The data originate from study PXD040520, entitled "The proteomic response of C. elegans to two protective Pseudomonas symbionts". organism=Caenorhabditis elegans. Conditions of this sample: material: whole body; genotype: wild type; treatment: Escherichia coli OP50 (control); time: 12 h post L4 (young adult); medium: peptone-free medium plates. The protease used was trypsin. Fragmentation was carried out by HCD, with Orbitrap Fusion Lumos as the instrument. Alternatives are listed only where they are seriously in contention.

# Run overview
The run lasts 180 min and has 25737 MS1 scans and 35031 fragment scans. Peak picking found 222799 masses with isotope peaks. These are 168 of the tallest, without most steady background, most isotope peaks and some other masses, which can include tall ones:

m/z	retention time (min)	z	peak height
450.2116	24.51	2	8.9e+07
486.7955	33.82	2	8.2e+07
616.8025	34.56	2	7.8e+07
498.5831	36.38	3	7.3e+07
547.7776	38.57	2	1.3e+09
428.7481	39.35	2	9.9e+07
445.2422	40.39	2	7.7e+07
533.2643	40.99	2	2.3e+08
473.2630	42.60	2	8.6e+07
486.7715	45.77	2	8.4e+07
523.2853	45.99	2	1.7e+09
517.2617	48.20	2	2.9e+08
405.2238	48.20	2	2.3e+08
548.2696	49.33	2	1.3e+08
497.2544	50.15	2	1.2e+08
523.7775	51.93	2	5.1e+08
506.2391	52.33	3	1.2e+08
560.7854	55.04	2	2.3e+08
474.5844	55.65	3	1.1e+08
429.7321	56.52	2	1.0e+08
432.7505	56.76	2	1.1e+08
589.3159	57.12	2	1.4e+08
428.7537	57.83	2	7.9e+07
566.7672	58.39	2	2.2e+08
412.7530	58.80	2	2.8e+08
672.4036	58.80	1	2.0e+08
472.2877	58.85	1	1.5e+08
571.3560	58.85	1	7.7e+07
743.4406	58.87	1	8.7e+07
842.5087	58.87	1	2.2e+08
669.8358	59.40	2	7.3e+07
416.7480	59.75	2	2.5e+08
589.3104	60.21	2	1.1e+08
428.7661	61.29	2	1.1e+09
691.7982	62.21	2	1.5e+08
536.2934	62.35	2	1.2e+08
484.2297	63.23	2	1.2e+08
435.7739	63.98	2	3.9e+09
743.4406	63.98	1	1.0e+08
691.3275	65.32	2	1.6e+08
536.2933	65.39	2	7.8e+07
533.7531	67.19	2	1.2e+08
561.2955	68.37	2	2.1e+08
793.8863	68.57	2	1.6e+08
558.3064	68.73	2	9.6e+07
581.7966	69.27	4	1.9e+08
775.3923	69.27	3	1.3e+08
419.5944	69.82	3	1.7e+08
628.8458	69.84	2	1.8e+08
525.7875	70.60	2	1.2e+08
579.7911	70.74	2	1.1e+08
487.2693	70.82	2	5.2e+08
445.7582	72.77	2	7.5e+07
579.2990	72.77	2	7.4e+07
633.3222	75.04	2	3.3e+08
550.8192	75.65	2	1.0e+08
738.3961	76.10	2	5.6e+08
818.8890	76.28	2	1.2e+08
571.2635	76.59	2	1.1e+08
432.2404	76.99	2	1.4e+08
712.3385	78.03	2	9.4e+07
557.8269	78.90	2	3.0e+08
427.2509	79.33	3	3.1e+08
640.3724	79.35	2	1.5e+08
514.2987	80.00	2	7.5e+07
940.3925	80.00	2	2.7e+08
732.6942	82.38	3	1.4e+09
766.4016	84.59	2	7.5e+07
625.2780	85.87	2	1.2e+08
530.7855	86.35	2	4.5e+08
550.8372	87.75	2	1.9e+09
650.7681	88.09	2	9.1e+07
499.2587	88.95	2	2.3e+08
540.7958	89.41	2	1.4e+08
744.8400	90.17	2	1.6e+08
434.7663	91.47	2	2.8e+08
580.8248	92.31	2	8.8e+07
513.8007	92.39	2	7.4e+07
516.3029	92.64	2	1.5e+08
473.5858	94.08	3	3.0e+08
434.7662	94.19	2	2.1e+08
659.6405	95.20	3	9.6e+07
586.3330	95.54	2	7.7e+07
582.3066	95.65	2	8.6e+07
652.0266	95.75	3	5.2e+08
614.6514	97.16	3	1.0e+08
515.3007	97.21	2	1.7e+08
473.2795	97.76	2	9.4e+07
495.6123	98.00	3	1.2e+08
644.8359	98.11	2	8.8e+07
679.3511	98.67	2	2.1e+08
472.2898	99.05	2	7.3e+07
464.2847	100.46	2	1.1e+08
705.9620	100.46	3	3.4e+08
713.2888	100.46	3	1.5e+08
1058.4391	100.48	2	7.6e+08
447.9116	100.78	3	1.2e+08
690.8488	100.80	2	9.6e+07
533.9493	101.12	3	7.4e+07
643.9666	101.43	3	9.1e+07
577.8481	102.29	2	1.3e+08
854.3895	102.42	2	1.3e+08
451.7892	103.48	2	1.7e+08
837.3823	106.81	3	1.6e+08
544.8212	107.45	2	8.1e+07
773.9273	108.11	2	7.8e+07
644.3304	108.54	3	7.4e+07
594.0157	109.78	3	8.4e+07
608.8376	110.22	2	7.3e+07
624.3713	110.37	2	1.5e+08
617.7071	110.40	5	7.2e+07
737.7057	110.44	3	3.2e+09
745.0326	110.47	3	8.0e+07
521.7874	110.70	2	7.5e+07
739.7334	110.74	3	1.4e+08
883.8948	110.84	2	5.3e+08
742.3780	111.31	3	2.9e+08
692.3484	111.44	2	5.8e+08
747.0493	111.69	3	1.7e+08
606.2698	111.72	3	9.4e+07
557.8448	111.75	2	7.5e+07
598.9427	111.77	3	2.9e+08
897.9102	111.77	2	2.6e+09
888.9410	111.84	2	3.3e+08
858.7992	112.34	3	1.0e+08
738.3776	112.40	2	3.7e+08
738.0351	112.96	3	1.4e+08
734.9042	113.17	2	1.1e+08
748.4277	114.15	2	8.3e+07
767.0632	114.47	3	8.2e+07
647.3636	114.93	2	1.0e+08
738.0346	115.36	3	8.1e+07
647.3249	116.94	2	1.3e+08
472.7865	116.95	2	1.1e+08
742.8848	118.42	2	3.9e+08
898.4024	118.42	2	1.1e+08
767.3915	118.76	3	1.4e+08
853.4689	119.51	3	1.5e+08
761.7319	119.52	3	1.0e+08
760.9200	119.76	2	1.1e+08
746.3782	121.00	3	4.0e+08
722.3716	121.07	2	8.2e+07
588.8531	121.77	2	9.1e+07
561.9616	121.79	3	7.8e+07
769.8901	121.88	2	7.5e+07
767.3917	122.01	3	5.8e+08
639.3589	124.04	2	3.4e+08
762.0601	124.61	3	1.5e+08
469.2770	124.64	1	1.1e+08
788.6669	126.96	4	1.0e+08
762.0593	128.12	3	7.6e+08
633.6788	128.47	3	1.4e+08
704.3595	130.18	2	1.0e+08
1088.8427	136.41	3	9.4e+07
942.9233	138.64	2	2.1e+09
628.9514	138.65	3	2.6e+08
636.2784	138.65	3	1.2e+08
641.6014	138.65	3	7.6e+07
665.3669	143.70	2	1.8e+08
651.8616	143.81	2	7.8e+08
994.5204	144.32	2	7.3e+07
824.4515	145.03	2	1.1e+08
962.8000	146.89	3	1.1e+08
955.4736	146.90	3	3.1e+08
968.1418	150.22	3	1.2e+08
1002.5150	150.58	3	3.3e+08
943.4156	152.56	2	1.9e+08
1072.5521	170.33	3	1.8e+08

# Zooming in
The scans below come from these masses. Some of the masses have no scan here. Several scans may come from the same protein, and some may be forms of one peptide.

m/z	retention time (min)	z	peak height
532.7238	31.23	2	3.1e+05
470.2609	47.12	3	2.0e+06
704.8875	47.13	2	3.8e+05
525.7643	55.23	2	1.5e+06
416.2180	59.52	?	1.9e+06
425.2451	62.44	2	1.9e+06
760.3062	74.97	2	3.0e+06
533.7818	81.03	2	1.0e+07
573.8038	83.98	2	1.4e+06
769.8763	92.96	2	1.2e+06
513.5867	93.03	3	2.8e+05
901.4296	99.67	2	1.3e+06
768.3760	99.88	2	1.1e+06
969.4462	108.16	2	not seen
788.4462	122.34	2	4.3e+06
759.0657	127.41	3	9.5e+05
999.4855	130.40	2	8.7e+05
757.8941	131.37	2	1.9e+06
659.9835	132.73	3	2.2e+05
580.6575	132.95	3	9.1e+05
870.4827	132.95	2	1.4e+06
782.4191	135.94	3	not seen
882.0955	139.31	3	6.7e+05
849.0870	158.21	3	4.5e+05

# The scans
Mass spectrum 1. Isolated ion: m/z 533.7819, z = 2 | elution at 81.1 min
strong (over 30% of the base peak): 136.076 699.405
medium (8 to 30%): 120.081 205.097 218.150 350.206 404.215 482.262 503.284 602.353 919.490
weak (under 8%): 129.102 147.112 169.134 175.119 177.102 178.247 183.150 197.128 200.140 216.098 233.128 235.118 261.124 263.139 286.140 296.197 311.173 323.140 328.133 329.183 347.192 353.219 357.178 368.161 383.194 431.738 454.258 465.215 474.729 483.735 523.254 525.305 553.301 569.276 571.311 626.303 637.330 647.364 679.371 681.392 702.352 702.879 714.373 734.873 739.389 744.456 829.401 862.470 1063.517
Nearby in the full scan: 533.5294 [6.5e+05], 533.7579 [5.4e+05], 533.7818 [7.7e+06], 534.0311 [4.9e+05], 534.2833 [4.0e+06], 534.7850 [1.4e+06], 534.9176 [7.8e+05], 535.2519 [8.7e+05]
Suggested sequence: FGYPVVGEAK
ID confidence: 0.99
Lower-ranked matches: none in contention
Source protein: Nematode cuticle collagen N-terminal domain-containing protein (rol-1, Q9NA83)
Peak assignments:
F immonium: 120.081
y1-H2O: 129.102
Y immonium: 136.076
y1: 147.112
PV-CO internal: 169.134
a2: 177.102
PV internal: 197.128
y2-H2O: 200.140
b2: 205.097
y2: 218.150
YP-CO internal: 233.128
YP internal: 261.124
VGE internal: 286.140
PVV internal: 296.197
y3-H2O: 329.183
y3: 347.192
y7²⁺: 350.206
PVVG internal: 353.219
VGEA internal: 357.178
b3: 368.161
y4: 404.215
y8²⁺: 431.738
b4: 465.215
PVVGE internal: 482.262
y5: 503.284
PVVGEA internal: 553.301
y6: 602.353
y7-H2O: 681.392
y7: 699.405
y8: 862.470
y9: 919.490

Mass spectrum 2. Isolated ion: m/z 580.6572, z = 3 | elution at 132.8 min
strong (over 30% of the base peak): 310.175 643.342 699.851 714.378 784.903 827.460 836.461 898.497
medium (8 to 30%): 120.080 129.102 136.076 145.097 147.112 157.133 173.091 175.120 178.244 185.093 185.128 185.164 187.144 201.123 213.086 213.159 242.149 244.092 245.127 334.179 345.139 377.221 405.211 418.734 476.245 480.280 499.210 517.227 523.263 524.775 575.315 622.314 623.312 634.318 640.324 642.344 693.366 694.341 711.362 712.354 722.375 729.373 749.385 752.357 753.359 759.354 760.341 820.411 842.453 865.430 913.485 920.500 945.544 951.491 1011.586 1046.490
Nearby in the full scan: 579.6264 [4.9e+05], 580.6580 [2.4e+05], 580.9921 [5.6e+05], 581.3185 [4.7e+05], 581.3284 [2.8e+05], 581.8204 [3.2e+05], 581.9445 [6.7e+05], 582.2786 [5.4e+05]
Suggested sequence: IVNETTAIALAYGIYK
ID confidence: 0.99
Lower-ranked matches: none in contention
Source protein: Heat shock protein 110 (hsp-110, Q05036)
Peak assignments:
y1-H2O: 129.102
Y immonium: 136.076
TA-CO internal: 145.097
y1: 147.112
AI-CO internal: 157.133
TA internal: 173.091
AI internal: 185.128
a2: 185.164
b2: 213.159
NE internal: 244.092
y2: 310.175
NET internal: 345.139
LAYG internal: 405.211
y4: 480.280
b6-H2O: 640.324
y5: 643.342
b7-H2O: 711.362
b7-NH3: 712.354
y6: 714.378
b7: 729.373
y7: 827.460
b8: 842.453
y8: 898.497
b9: 913.485
y9: 1011.586

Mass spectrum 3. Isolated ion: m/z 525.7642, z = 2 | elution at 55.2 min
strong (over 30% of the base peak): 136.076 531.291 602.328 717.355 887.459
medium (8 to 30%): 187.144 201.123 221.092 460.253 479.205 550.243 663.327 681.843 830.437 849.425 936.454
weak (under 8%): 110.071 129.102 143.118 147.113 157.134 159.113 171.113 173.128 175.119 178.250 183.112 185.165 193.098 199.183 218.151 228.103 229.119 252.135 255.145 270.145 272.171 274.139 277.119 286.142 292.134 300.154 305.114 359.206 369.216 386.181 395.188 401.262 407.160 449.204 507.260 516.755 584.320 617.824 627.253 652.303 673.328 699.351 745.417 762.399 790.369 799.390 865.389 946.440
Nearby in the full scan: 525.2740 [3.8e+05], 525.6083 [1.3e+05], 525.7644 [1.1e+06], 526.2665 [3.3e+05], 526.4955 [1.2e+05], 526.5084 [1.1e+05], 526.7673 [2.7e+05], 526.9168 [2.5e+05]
Suggested sequence: YGIDAATSPR
ID confidence: 0.99
Lower-ranked matches: none in contention
Source protein: Heat shock protein 110 (hsp-110, Q05036)
Peak assignments:
Y immonium: 136.076
GI-CO internal: 143.118
GI internal: 171.113
y1: 175.119
a2: 193.098
ID-CO internal: 201.123
b2: 221.092
ID internal: 229.119
y2-NH3: 255.145
y2: 272.171
GID internal: 286.142
IDA internal: 300.154
y3: 359.206
b4: 449.204
y4: 460.253
prec-H2O²⁺: 516.755
y5: 531.291
y6-H2O: 584.320
y6: 602.328
y7-H2O: 699.351
y7: 717.355
y8: 830.437
y9: 887.459

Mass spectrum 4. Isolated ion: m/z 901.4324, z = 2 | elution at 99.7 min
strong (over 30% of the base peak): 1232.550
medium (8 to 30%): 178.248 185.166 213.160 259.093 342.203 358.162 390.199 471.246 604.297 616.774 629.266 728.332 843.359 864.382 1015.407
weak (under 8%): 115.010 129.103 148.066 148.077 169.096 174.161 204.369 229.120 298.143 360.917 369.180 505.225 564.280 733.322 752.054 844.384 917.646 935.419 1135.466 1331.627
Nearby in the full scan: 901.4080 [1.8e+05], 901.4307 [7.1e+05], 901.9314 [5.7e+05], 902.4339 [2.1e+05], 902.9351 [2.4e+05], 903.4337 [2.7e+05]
Suggested sequence: IVEEVPAEAMEVDGDAK
ID confidence: 0.99
Lower-ranked matches: none in contention
Source protein: Heat shock protein 110 (hsp-110, Q05036)
Peak assignments:
y1-H2O: 129.103
PA internal: 169.096
a2: 185.166
b2: 213.160
VE internal: 229.120
EE internal: 259.093
PAE internal: 298.143
b3: 342.203
VEE internal: 358.162
PAEA internal: 369.180
y4: 390.199
b4: 471.246
y5: 505.225
y6: 604.297
y12²⁺: 616.774
PAEAME internal: 629.266
y8: 864.382
y9: 935.419
y12: 1232.550
y13: 1331.627

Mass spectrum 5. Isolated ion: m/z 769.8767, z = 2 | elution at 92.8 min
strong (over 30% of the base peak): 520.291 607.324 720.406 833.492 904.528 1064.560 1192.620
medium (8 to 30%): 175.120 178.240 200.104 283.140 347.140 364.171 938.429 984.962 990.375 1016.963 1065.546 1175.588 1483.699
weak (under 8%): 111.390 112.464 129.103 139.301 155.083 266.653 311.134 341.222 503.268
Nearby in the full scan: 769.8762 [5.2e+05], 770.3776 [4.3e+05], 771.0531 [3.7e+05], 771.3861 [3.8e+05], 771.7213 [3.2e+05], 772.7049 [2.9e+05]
Suggested sequence: GAAM[Oxidation]QC[Carbamidomethyl]AILSPTFR
ID confidence: 0.99
Lower-ranked matches: none in contention
Source protein: Heat shock protein 110 (hsp-110, Q05036)
Peak assignments:
y1: 175.120
b3: 200.104
b4-CH4SO: 283.140
b4: 347.140
y4-NH3: 503.268
y4: 520.291
y5: 607.324
y6: 720.406
y7: 833.492
y8: 904.528
y9: 1064.560
y10-NH3: 1175.588
y10: 1192.620

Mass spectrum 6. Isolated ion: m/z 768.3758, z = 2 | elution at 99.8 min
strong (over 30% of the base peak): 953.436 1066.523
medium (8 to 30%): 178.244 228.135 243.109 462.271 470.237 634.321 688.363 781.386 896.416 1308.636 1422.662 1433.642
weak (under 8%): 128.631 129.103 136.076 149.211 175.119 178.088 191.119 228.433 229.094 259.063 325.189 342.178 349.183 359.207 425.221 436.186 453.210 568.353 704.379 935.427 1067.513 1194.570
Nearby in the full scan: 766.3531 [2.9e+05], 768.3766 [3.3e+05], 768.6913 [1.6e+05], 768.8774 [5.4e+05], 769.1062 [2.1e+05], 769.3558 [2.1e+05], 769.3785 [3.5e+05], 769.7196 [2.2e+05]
Suggested sequence: INNQLGDFGDISSR
ID confidence: 0.99
Lower-ranked matches: none in contention
Source protein: Polypeptide N-acetylgalactosaminyltransferase 5 (gly-5, Q95ZJ1)
Peak assignments:
y1: 175.119
b2: 228.135
NN internal: 229.094
NQ internal: 243.109
b3: 342.178
y3: 349.183
b4-NH3: 453.210
y4: 462.271
b4: 470.237
y6: 634.321
y7: 781.386
y8: 896.416
y9-H2O: 935.427
y9: 953.436
y10: 1066.523
y11: 1194.570
y12: 1308.636
y13: 1422.662

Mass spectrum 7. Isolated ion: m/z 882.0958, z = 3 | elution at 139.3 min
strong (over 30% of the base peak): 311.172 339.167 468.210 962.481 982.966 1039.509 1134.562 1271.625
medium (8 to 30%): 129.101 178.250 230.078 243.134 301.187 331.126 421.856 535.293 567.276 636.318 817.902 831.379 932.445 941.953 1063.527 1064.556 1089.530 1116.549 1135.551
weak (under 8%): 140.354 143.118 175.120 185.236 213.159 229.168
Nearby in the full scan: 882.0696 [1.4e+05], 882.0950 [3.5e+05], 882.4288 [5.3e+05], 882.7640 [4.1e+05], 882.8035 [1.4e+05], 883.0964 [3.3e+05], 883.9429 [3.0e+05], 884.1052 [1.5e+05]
Suggested sequence: [Gln->pyro-Glu]-QGGIEVITNDYSLHATPAC[Carbamidomethyl]VSFGPK
ID confidence: 0.99
Lower-ranked matches: none in contention
Source protein: Heat shock protein 110 (hsp-110, Q05036)
Peak assignments:
y1-H2O: 129.101
VI internal: 213.159
ND internal: 230.078
IE internal: 243.134
y3: 301.187
a4: 311.172
TND internal: 331.126
b4: 339.167
b5: 468.210
y5: 535.293
b6: 567.276
y12²⁺: 636.318
y15²⁺: 817.902
y17²⁺: 932.445
y9: 962.481
y18²⁺: 982.966
y19²⁺: 1039.509
y10: 1063.527
y11-H2O: 1116.549
y11: 1134.562
y12: 1271.625

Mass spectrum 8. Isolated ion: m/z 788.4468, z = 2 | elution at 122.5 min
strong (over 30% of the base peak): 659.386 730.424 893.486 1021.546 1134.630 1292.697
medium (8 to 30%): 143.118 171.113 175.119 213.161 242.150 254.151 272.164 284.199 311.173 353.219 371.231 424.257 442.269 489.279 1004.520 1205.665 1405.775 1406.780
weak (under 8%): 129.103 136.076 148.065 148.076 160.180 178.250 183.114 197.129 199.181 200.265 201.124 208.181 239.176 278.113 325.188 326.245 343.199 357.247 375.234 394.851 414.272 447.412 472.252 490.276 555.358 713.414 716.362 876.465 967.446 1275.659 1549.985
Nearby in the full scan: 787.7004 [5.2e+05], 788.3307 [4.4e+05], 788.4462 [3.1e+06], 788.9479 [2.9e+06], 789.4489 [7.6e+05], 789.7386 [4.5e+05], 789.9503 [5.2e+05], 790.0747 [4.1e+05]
Suggested sequence: AVLSAIQYAGLNSLR
ID confidence: 0.99
Lower-ranked matches: none in contention
Source protein: Heat shock protein 110 (hsp-110, Q05036)
Peak assignments:
Y immonium: 136.076
a2: 143.118
b2: 171.113
y1: 175.119
LS-H2O internal: 183.114
LS internal: 201.124
VL internal: 213.161
IQ internal: 242.150
LSA-H2O internal: 254.151
LSA internal: 272.164
b3: 284.199
b4-H2O: 353.219
b4: 371.231
y3: 375.234
a5: 414.272
b5-H2O: 424.257
b5: 442.269
y4-NH3: 472.252
y4: 489.279
b6: 555.358
y6: 659.386
y7: 730.424
y8-NH3: 876.465
y8: 893.486
y9-NH3: 1004.520
y9: 1021.546
y10: 1134.630
y11: 1205.665
y12-NH3: 1275.659
y12: 1292.697
y13: 1405.775
y13+i: 1406.780

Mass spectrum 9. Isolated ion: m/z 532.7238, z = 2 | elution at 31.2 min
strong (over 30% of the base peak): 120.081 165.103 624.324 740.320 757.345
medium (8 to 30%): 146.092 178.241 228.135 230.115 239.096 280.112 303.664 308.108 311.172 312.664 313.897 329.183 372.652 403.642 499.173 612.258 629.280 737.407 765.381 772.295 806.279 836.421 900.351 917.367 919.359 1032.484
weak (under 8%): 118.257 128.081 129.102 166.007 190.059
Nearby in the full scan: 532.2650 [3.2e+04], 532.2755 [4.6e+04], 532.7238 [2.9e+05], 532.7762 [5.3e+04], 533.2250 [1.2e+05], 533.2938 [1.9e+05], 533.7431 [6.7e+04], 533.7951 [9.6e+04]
Suggested sequence: FC[Carbamidomethyl]GHVC[Carbamidomethyl]ER
ID confidence: 0.90
Lower-ranked matches: none in contention
Source protein: NFX1-type zinc finger-containing protein 1 homolog (znfx-1, E9P860)
Peak assignments:
F immonium: 120.081
a2: 280.112
b2: 308.108
y6-NH3: 740.320
y6: 757.345
y7-NH3: 900.351
y7: 917.367

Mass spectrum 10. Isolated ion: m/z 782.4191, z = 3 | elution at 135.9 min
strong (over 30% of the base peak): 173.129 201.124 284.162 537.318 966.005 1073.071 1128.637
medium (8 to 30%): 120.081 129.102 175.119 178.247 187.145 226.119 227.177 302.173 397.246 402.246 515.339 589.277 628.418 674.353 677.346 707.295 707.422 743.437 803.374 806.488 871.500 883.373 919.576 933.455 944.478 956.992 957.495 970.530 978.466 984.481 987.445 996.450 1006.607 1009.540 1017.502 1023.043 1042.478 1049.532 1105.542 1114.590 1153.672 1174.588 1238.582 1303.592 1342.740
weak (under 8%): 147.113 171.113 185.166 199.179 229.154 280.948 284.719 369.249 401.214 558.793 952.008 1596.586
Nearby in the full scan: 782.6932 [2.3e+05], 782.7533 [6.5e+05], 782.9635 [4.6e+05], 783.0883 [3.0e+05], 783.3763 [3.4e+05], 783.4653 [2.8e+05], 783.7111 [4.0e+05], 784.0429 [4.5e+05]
Suggested sequence: TVTIPYRGDVN[Deamidated]GTVQDILGGIR
ID confidence: 0.95
Lower-ranked matches: none in contention
Source protein: GMP reductase (gmpr-1, O16294)
Peak assignments:
LG internal: 171.113
a2: 173.129
y1: 175.119
IL-CO internal: 199.179
b2: 201.124
IL internal: 227.177
b3-H2O: 284.162
b3: 302.173
b4-H2O: 397.246
y4: 402.246
y5: 515.339
PYRGD internal: 589.277
y6: 628.418
y7: 743.437
y8: 871.500
y18-H2O²⁺: 956.992
y18-NH3²⁺: 957.495
y18²⁺: 966.005
y20²⁺: 1073.071
y11: 1128.637
y13: 1342.740

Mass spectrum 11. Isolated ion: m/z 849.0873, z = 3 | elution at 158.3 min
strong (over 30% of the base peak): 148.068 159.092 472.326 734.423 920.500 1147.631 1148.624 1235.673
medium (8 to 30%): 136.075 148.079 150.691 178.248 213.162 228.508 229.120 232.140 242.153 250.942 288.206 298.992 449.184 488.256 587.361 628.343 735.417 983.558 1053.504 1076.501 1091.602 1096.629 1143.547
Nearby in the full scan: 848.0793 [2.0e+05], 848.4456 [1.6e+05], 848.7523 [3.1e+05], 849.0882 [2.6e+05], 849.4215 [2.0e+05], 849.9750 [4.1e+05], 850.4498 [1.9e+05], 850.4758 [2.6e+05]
Suggested sequence: LQM[Oxidation]VNTSYDLESGGIWFDALIR at M+1
ID confidence: 0.90
Lower-ranked matches: none in contention
Source protein: Heat shock protein 110 (hsp-110, Q05036)
Peak assignments:
Y immonium: 136.075
W immonium: 159.092
DL internal: 229.120
b2: 242.153
y2: 288.206
WFD internal: 449.184
y4: 472.326
b4: 488.256
y5: 587.361
y6: 734.423
y7: 920.500
y20-NH3²⁺: 1143.547
y10: 1147.631

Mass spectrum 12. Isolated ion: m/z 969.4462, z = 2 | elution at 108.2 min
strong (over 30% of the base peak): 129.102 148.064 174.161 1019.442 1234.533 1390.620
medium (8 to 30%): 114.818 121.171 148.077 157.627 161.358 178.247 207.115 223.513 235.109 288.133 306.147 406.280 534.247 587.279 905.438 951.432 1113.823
Suggested sequence: SFAELGVSQPLC[Carbamidomethyl]DAC[Carbamidomethyl]QR
ID confidence: 0.90
Lower-ranked matches: none in contention
Source protein: Putative ATP-dependent RNA helicase T26G10.1 (T26G10.1, P34580)
Peak assignments:
a2: 207.115
b2: 235.109
b3-H2O: 288.133
b3: 306.147
y4: 534.247
b6-H2O: 587.279
y8: 1019.442
y10: 1234.533
y12: 1390.620

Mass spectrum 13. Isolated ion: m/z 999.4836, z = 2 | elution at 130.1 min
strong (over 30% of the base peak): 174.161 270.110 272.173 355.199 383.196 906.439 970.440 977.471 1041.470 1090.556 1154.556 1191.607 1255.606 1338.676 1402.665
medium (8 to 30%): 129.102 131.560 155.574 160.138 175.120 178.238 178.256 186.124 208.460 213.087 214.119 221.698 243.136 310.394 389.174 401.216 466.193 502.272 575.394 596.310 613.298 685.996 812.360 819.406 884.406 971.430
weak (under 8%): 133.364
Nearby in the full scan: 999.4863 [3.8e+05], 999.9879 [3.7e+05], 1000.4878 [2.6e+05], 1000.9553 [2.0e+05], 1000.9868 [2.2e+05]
Suggested sequence: VNPDGIFTIASATM[Oxidation]YEPR
ID confidence: 0.99
Lower-ranked matches: none in contention
Source protein: Heat shock protein 110 (hsp-110, Q05036)
Peak assignments:
y1: 175.120
a2: 186.124
b2: 214.119
PDG internal: 270.110
y2: 272.173
PDGI internal: 383.196
y3: 401.216
b5-NH3: 466.193
b6: 596.310
y6: 812.360
y7-CH4SO: 819.406
y8-CH4SO: 906.439
y8: 970.440
y9-CH4SO: 977.471
y9: 1041.470
y10-CH4SO: 1090.556
y10: 1154.556
y11-CH4SO: 1191.607
y11: 1255.606
y12-CH4SO: 1338.676
y12: 1402.665

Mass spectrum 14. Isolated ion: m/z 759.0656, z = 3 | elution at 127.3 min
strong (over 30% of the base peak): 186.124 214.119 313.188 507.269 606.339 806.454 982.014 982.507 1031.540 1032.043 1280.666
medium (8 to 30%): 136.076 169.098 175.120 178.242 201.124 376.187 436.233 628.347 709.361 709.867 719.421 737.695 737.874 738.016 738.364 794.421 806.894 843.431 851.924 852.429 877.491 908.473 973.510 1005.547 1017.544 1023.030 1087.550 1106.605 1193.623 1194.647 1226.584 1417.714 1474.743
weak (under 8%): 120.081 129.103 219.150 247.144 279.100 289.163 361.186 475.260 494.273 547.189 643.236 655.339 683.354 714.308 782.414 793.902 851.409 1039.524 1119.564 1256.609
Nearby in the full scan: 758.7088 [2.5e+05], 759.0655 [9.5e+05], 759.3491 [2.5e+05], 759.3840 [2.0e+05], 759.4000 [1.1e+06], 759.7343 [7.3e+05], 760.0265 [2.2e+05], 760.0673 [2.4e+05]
Suggested sequence: NVVFLDIGHSSTQASLVAFNR
ID confidence: 0.99
Lower-ranked matches: none in contention
Source protein: Heat shock protein 110 (hsp-110, Q05036)
Peak assignments:
F immonium: 120.081
y1: 175.120
a2: 186.124
SL internal: 201.124
b2: 214.119
VF-CO internal: 219.150
VF internal: 247.144
y2: 289.163
b3: 313.188
FLD internal: 376.187
y3: 436.233
VFLD internal: 475.260
y9-H2O²⁺: 494.273
y4: 507.269
y5: 606.339
y13²⁺: 709.361
y13²⁺+i: 709.867
y6: 719.421
y14²⁺: 737.874
y15²⁺: 794.421
y7: 806.454
y16²⁺: 851.924
y16²⁺+i: 852.429
y8: 877.491
y17²⁺: 908.473
y18²⁺: 982.014
y18²⁺+i: 982.507
y9: 1005.547
y19-NH3²⁺: 1023.030
y19²⁺: 1031.540
y19²⁺+i: 1032.043
y10: 1106.605
y11: 1193.623
y12: 1280.666
y13: 1417.714
y14: 1474.743

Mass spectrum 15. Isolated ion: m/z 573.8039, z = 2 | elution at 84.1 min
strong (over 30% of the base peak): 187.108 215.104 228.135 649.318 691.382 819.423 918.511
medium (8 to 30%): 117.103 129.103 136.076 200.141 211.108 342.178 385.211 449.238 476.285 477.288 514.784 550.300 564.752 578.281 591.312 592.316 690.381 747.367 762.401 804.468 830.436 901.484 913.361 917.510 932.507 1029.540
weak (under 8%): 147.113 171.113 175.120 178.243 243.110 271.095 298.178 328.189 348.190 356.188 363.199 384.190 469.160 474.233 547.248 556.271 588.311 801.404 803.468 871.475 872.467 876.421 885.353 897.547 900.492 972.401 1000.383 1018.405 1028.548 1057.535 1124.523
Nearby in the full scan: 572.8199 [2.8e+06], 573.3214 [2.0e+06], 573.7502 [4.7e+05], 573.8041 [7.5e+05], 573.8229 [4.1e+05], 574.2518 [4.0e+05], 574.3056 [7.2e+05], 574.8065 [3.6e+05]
Suggested sequence: DVIGLAETGSGK
ID confidence: 0.99
Lower-ranked matches: none in contention
Source protein: Putative ATP-dependent RNA helicase T26G10.1 (T26G10.1, P34580)
Peak assignments:
y1-H2O: 129.103
y1: 147.113
a2: 187.108
b2: 215.104
b3: 328.189
y4: 348.190
b4: 385.211
y5: 449.238
y6: 578.281
y7: 649.318
y8: 762.401
y9: 819.423
y10: 932.507
Probable co-eluting peptide: VQNLVDLTSR, 2+, precursor 572.82. Ions: y1 175.120, b2 228.135, b3 342.178, y3 363.199, y4 476.285, y5 591.312, y6 690.381, y7 803.468, y8 917.510

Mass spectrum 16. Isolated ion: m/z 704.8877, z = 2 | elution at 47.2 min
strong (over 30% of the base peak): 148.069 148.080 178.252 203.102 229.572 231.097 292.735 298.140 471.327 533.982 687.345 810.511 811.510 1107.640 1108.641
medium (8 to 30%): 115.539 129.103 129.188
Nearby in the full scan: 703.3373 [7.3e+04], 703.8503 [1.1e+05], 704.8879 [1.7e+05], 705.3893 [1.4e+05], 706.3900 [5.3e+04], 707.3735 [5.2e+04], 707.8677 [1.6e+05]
Suggested sequence: TEAPAEPLEPVKK
ID confidence: 0.90
Lower-ranked matches: none in contention
Source protein: Heat shock protein 110 (hsp-110, Q05036)
Peak assignments:
y1-H2O: 129.103
a2: 203.102
b2: 231.097
EAP internal: 298.140
y4: 471.327
y7: 810.511
y10: 1107.640

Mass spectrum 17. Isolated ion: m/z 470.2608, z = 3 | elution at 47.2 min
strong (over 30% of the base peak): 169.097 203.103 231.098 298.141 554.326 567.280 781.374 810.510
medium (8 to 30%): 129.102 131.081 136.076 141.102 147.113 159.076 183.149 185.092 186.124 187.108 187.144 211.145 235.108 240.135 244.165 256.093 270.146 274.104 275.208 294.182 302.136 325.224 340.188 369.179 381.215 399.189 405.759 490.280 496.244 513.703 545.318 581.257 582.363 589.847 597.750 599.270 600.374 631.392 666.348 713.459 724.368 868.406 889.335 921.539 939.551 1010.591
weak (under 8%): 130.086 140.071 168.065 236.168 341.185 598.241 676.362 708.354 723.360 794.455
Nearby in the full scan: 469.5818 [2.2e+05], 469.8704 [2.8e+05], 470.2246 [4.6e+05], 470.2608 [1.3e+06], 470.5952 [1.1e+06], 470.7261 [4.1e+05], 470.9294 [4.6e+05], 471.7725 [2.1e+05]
Suggested sequence: TEAPAEPLEPVKK
ID confidence: 0.99
Lower-ranked matches: none in contention
Source protein: Heat shock protein 110 (hsp-110, Q05036)
Peak assignments:
y1-H2O: 129.102
y1-NH3: 130.086
AP-CO internal: 141.102
y1: 147.113
AP internal: 169.097
PL-CO internal: 183.149
a2: 203.103
PL internal: 211.145
b2: 231.098
y4²⁺: 236.168
APA internal: 240.135
y2: 275.208
EAP internal: 298.141
b3: 302.136
PVK internal: 325.224
EPL internal: 340.188
EAPA internal: 369.179
b4: 399.189
y7²⁺: 405.759
y10-H2O²⁺: 545.318
y10²⁺: 554.326
b6-H2O: 581.257
y5-H2O: 582.363
y11²⁺: 589.847
b6: 599.270
y5: 600.374
y6: 713.459
y7: 810.510
y8-H2O: 921.539
y8: 939.551
y9: 1010.591
Probable co-eluting peptide: ASDVADSFK, 2+, precursor 470.22. Ions: b2 159.076, b3 274.104, y2 294.182, y3 381.215, y4 496.244, y5 567.280, y6 666.348, y7 781.374, y8 868.406

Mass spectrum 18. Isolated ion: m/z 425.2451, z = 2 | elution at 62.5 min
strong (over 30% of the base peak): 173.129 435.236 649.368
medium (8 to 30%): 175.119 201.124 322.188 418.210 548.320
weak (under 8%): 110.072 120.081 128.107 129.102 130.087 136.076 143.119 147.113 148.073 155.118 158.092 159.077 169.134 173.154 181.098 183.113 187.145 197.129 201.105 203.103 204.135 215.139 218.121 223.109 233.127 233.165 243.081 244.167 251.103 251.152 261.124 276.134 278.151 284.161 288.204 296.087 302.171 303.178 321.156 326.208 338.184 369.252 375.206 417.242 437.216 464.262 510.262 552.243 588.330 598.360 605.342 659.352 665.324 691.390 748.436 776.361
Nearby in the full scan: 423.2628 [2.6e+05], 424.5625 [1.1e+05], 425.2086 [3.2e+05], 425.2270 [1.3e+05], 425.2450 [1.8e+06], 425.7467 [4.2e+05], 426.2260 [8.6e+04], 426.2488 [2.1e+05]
Relative to scan 10, this peptide measures about 1495.76 Da lighter. The peaks in common include scan 10's b2, b3 and y1.
Suggested sequence: TVTIPYR
ID confidence: 0.99
Lower-ranked matches: none in contention
Source protein: GMP reductase (gmpr-1, O16294)
Peak assignments:
Y immonium: 136.076
y1-NH3: 158.092
a2: 173.129
y1: 175.119
b2-H2O: 183.113
TI-CO internal: 187.145
TI-H2O internal: 197.129
b2: 201.124
TI internal: 215.139
PY-CO internal: 233.127
PY internal: 261.124
b3-H2O: 284.161
b3: 302.171
y2-NH3: 321.156
y2: 338.184
y3-NH3: 418.210
y3: 435.236
y4: 548.320
y5: 649.368
y6: 748.436

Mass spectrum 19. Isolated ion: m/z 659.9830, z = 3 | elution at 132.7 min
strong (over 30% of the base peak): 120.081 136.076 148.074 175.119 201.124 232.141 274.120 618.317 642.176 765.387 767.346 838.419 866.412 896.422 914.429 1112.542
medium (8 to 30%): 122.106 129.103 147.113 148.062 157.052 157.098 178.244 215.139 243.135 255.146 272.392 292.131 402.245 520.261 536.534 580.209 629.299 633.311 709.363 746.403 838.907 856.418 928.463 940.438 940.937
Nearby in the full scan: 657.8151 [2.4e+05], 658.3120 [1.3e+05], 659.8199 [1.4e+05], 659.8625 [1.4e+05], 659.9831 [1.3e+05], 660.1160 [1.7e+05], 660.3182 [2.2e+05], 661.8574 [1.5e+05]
Suggested sequence: none found

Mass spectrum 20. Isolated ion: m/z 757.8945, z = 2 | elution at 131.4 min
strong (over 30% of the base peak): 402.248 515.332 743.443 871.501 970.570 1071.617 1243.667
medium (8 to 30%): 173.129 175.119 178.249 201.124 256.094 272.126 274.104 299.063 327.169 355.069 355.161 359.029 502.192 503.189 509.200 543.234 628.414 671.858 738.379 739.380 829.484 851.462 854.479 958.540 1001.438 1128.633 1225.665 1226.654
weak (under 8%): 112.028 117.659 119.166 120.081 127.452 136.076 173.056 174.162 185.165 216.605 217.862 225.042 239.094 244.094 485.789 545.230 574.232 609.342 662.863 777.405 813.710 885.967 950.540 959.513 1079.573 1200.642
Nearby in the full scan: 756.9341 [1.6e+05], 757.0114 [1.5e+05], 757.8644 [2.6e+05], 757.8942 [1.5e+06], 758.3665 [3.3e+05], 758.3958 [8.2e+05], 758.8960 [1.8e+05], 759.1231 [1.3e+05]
Compared with scan 10, the neutral mass is about 830.46 Da lighter. Recurring here: that scan's y1, y4, y5, y6, y7, y8 and y11.
Suggested sequence: GDVN[Deamidated]GTVQDILGGIR
ID confidence: 0.99
Lower-ranked matches: none in contention
Source protein: GMP reductase (gmpr-1, O16294)
Peak assignments:
b2: 173.056
TV-CO internal: 173.129
y1: 175.119
TV internal: 201.124
QD internal: 244.094
N[Deamidated]GT-H2O internal: 256.094
b3: 272.126
N[Deamidated]GT internal: 274.104
y4: 402.248
y9²⁺: 485.789
y5: 515.332
y6: 628.414
y13-H2O²⁺: 662.863
y7: 743.443
y8-NH3: 854.479
y8: 871.501
y9: 970.570
y10: 1071.617
y11: 1128.633
y12-H2O: 1225.665
y12: 1243.667

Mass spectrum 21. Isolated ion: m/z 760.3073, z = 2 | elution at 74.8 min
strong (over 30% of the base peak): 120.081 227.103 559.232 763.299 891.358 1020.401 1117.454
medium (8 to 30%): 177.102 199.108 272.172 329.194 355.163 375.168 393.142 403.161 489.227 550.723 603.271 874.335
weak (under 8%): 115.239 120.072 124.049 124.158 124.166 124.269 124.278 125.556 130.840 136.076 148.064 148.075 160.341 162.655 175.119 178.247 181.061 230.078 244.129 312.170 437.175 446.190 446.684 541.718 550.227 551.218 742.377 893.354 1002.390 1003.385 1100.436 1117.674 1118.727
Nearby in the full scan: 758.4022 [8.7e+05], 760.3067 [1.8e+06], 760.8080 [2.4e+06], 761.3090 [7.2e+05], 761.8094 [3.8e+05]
Suggested sequence: [Gln->pyro-Glu]-QSGFPEQC[Carbamidomethyl]NC[Carbamidomethyl]GPR
ID confidence: 0.99
Lower-ranked matches: none in contention
Source protein: Nematode cuticle collagen N-terminal domain-containing protein (col-140, Q19813)
Peak assignments:
F immonium: 120.081
y1: 175.119
b2-H2O: 181.061
PE-CO internal: 199.108
PE internal: 227.103
y2: 272.172
y3-NH3: 312.170
y3: 329.194
PEQ internal: 355.163
a4: 375.168
b4: 403.161
y4: 489.227
y9-H2O²⁺: 550.227
y9-NH3²⁺: 550.723
y9²⁺: 559.232
y5: 603.271
y6: 763.299
y7-NH3: 874.335
y7: 891.358
y8-H2O: 1002.390
y8-NH3: 1003.385
y8: 1020.401
y9-NH3: 1100.436
y9: 1117.454

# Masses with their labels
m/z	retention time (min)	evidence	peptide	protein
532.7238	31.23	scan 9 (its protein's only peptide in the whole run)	FC[Carbamidomethyl]GHVC[Carbamidomethyl]ER	znfx-1 (rests on one peptide)
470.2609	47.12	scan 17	TEAPAEPLEPVKK	hsp-110
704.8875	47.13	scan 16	TEAPAEPLEPVKK	hsp-110
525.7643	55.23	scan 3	YGIDAATSPR	hsp-110
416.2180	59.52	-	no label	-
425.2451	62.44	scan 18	TVTIPYR	gmpr-1
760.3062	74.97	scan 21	[Gln->pyro-Glu]-QSGFPEQC[Carbamidomethyl]NC[Carbamidomethyl]GPR	col-140
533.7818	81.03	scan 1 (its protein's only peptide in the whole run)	FGYPVVGEAK	rol-1 (rests on one peptide)
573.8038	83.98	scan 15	DVIGLAETGSGK	T26G10.1
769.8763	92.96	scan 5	GAAM[Oxidation]QC[Carbamidomethyl]AILSPTFR	hsp-110
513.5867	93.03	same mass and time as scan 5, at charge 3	GAAM[Oxidation]QC[Carbamidomethyl]AILSPTFR	hsp-110
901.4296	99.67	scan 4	IVEEVPAEAMEVDGDAK	hsp-110
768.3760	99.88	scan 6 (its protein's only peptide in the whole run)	INNQLGDFGDISSR	gly-5 (rests on one peptide)
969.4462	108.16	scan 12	SFAELGVSQPLC[Carbamidomethyl]DAC[Carbamidomethyl]QR	T26G10.1
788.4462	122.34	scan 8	AVLSAIQYAGLNSLR	hsp-110
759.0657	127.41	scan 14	NVVFLDIGHSSTQASLVAFNR	hsp-110
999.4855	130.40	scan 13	VNPDGIFTIASATM[Oxidation]YEPR	hsp-110
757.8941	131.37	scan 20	GDVN[Deamidated]GTVQDILGGIR	gmpr-1
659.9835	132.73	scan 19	no label	-
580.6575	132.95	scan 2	IVNETTAIALAYGIYK	hsp-110
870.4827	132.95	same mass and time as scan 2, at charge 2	IVNETTAIALAYGIYK	hsp-110
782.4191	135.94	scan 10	TVTIPYRGDVN[Deamidated]GTVQDILGGIR	gmpr-1
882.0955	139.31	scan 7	[Gln->pyro-Glu]-QGGIEVITNDYSLHATPAC[Carbamidomethyl]VSFGPK	hsp-110
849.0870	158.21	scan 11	LQM[Oxidation]VNTSYDLESGGIWFDALIR at M+1	hsp-110

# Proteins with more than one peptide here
- Scans 2, 3, 4, 5, 7, 8, 11, 13, 14, 16 and 17: 10 peptides of Heat shock protein 110 (hsp-110, Q05036). These scans cover residues 20-44, 157-187, 199-219, 222-243, 254-263, 378-391 and 486-533 of its 776 residues.
- Scans 10, 18 and 20: 3 peptides of GMP reductase (gmpr-1, O16294). These scans cover residues 293-314 of its 358 residues.
- Scans 12 and 15: 2 peptides of Putative ATP-dependent RNA helicase T26G10.1 (T26G10.1, P34580). These scans cover residues 45-61 and 83-94 of its 489 residues.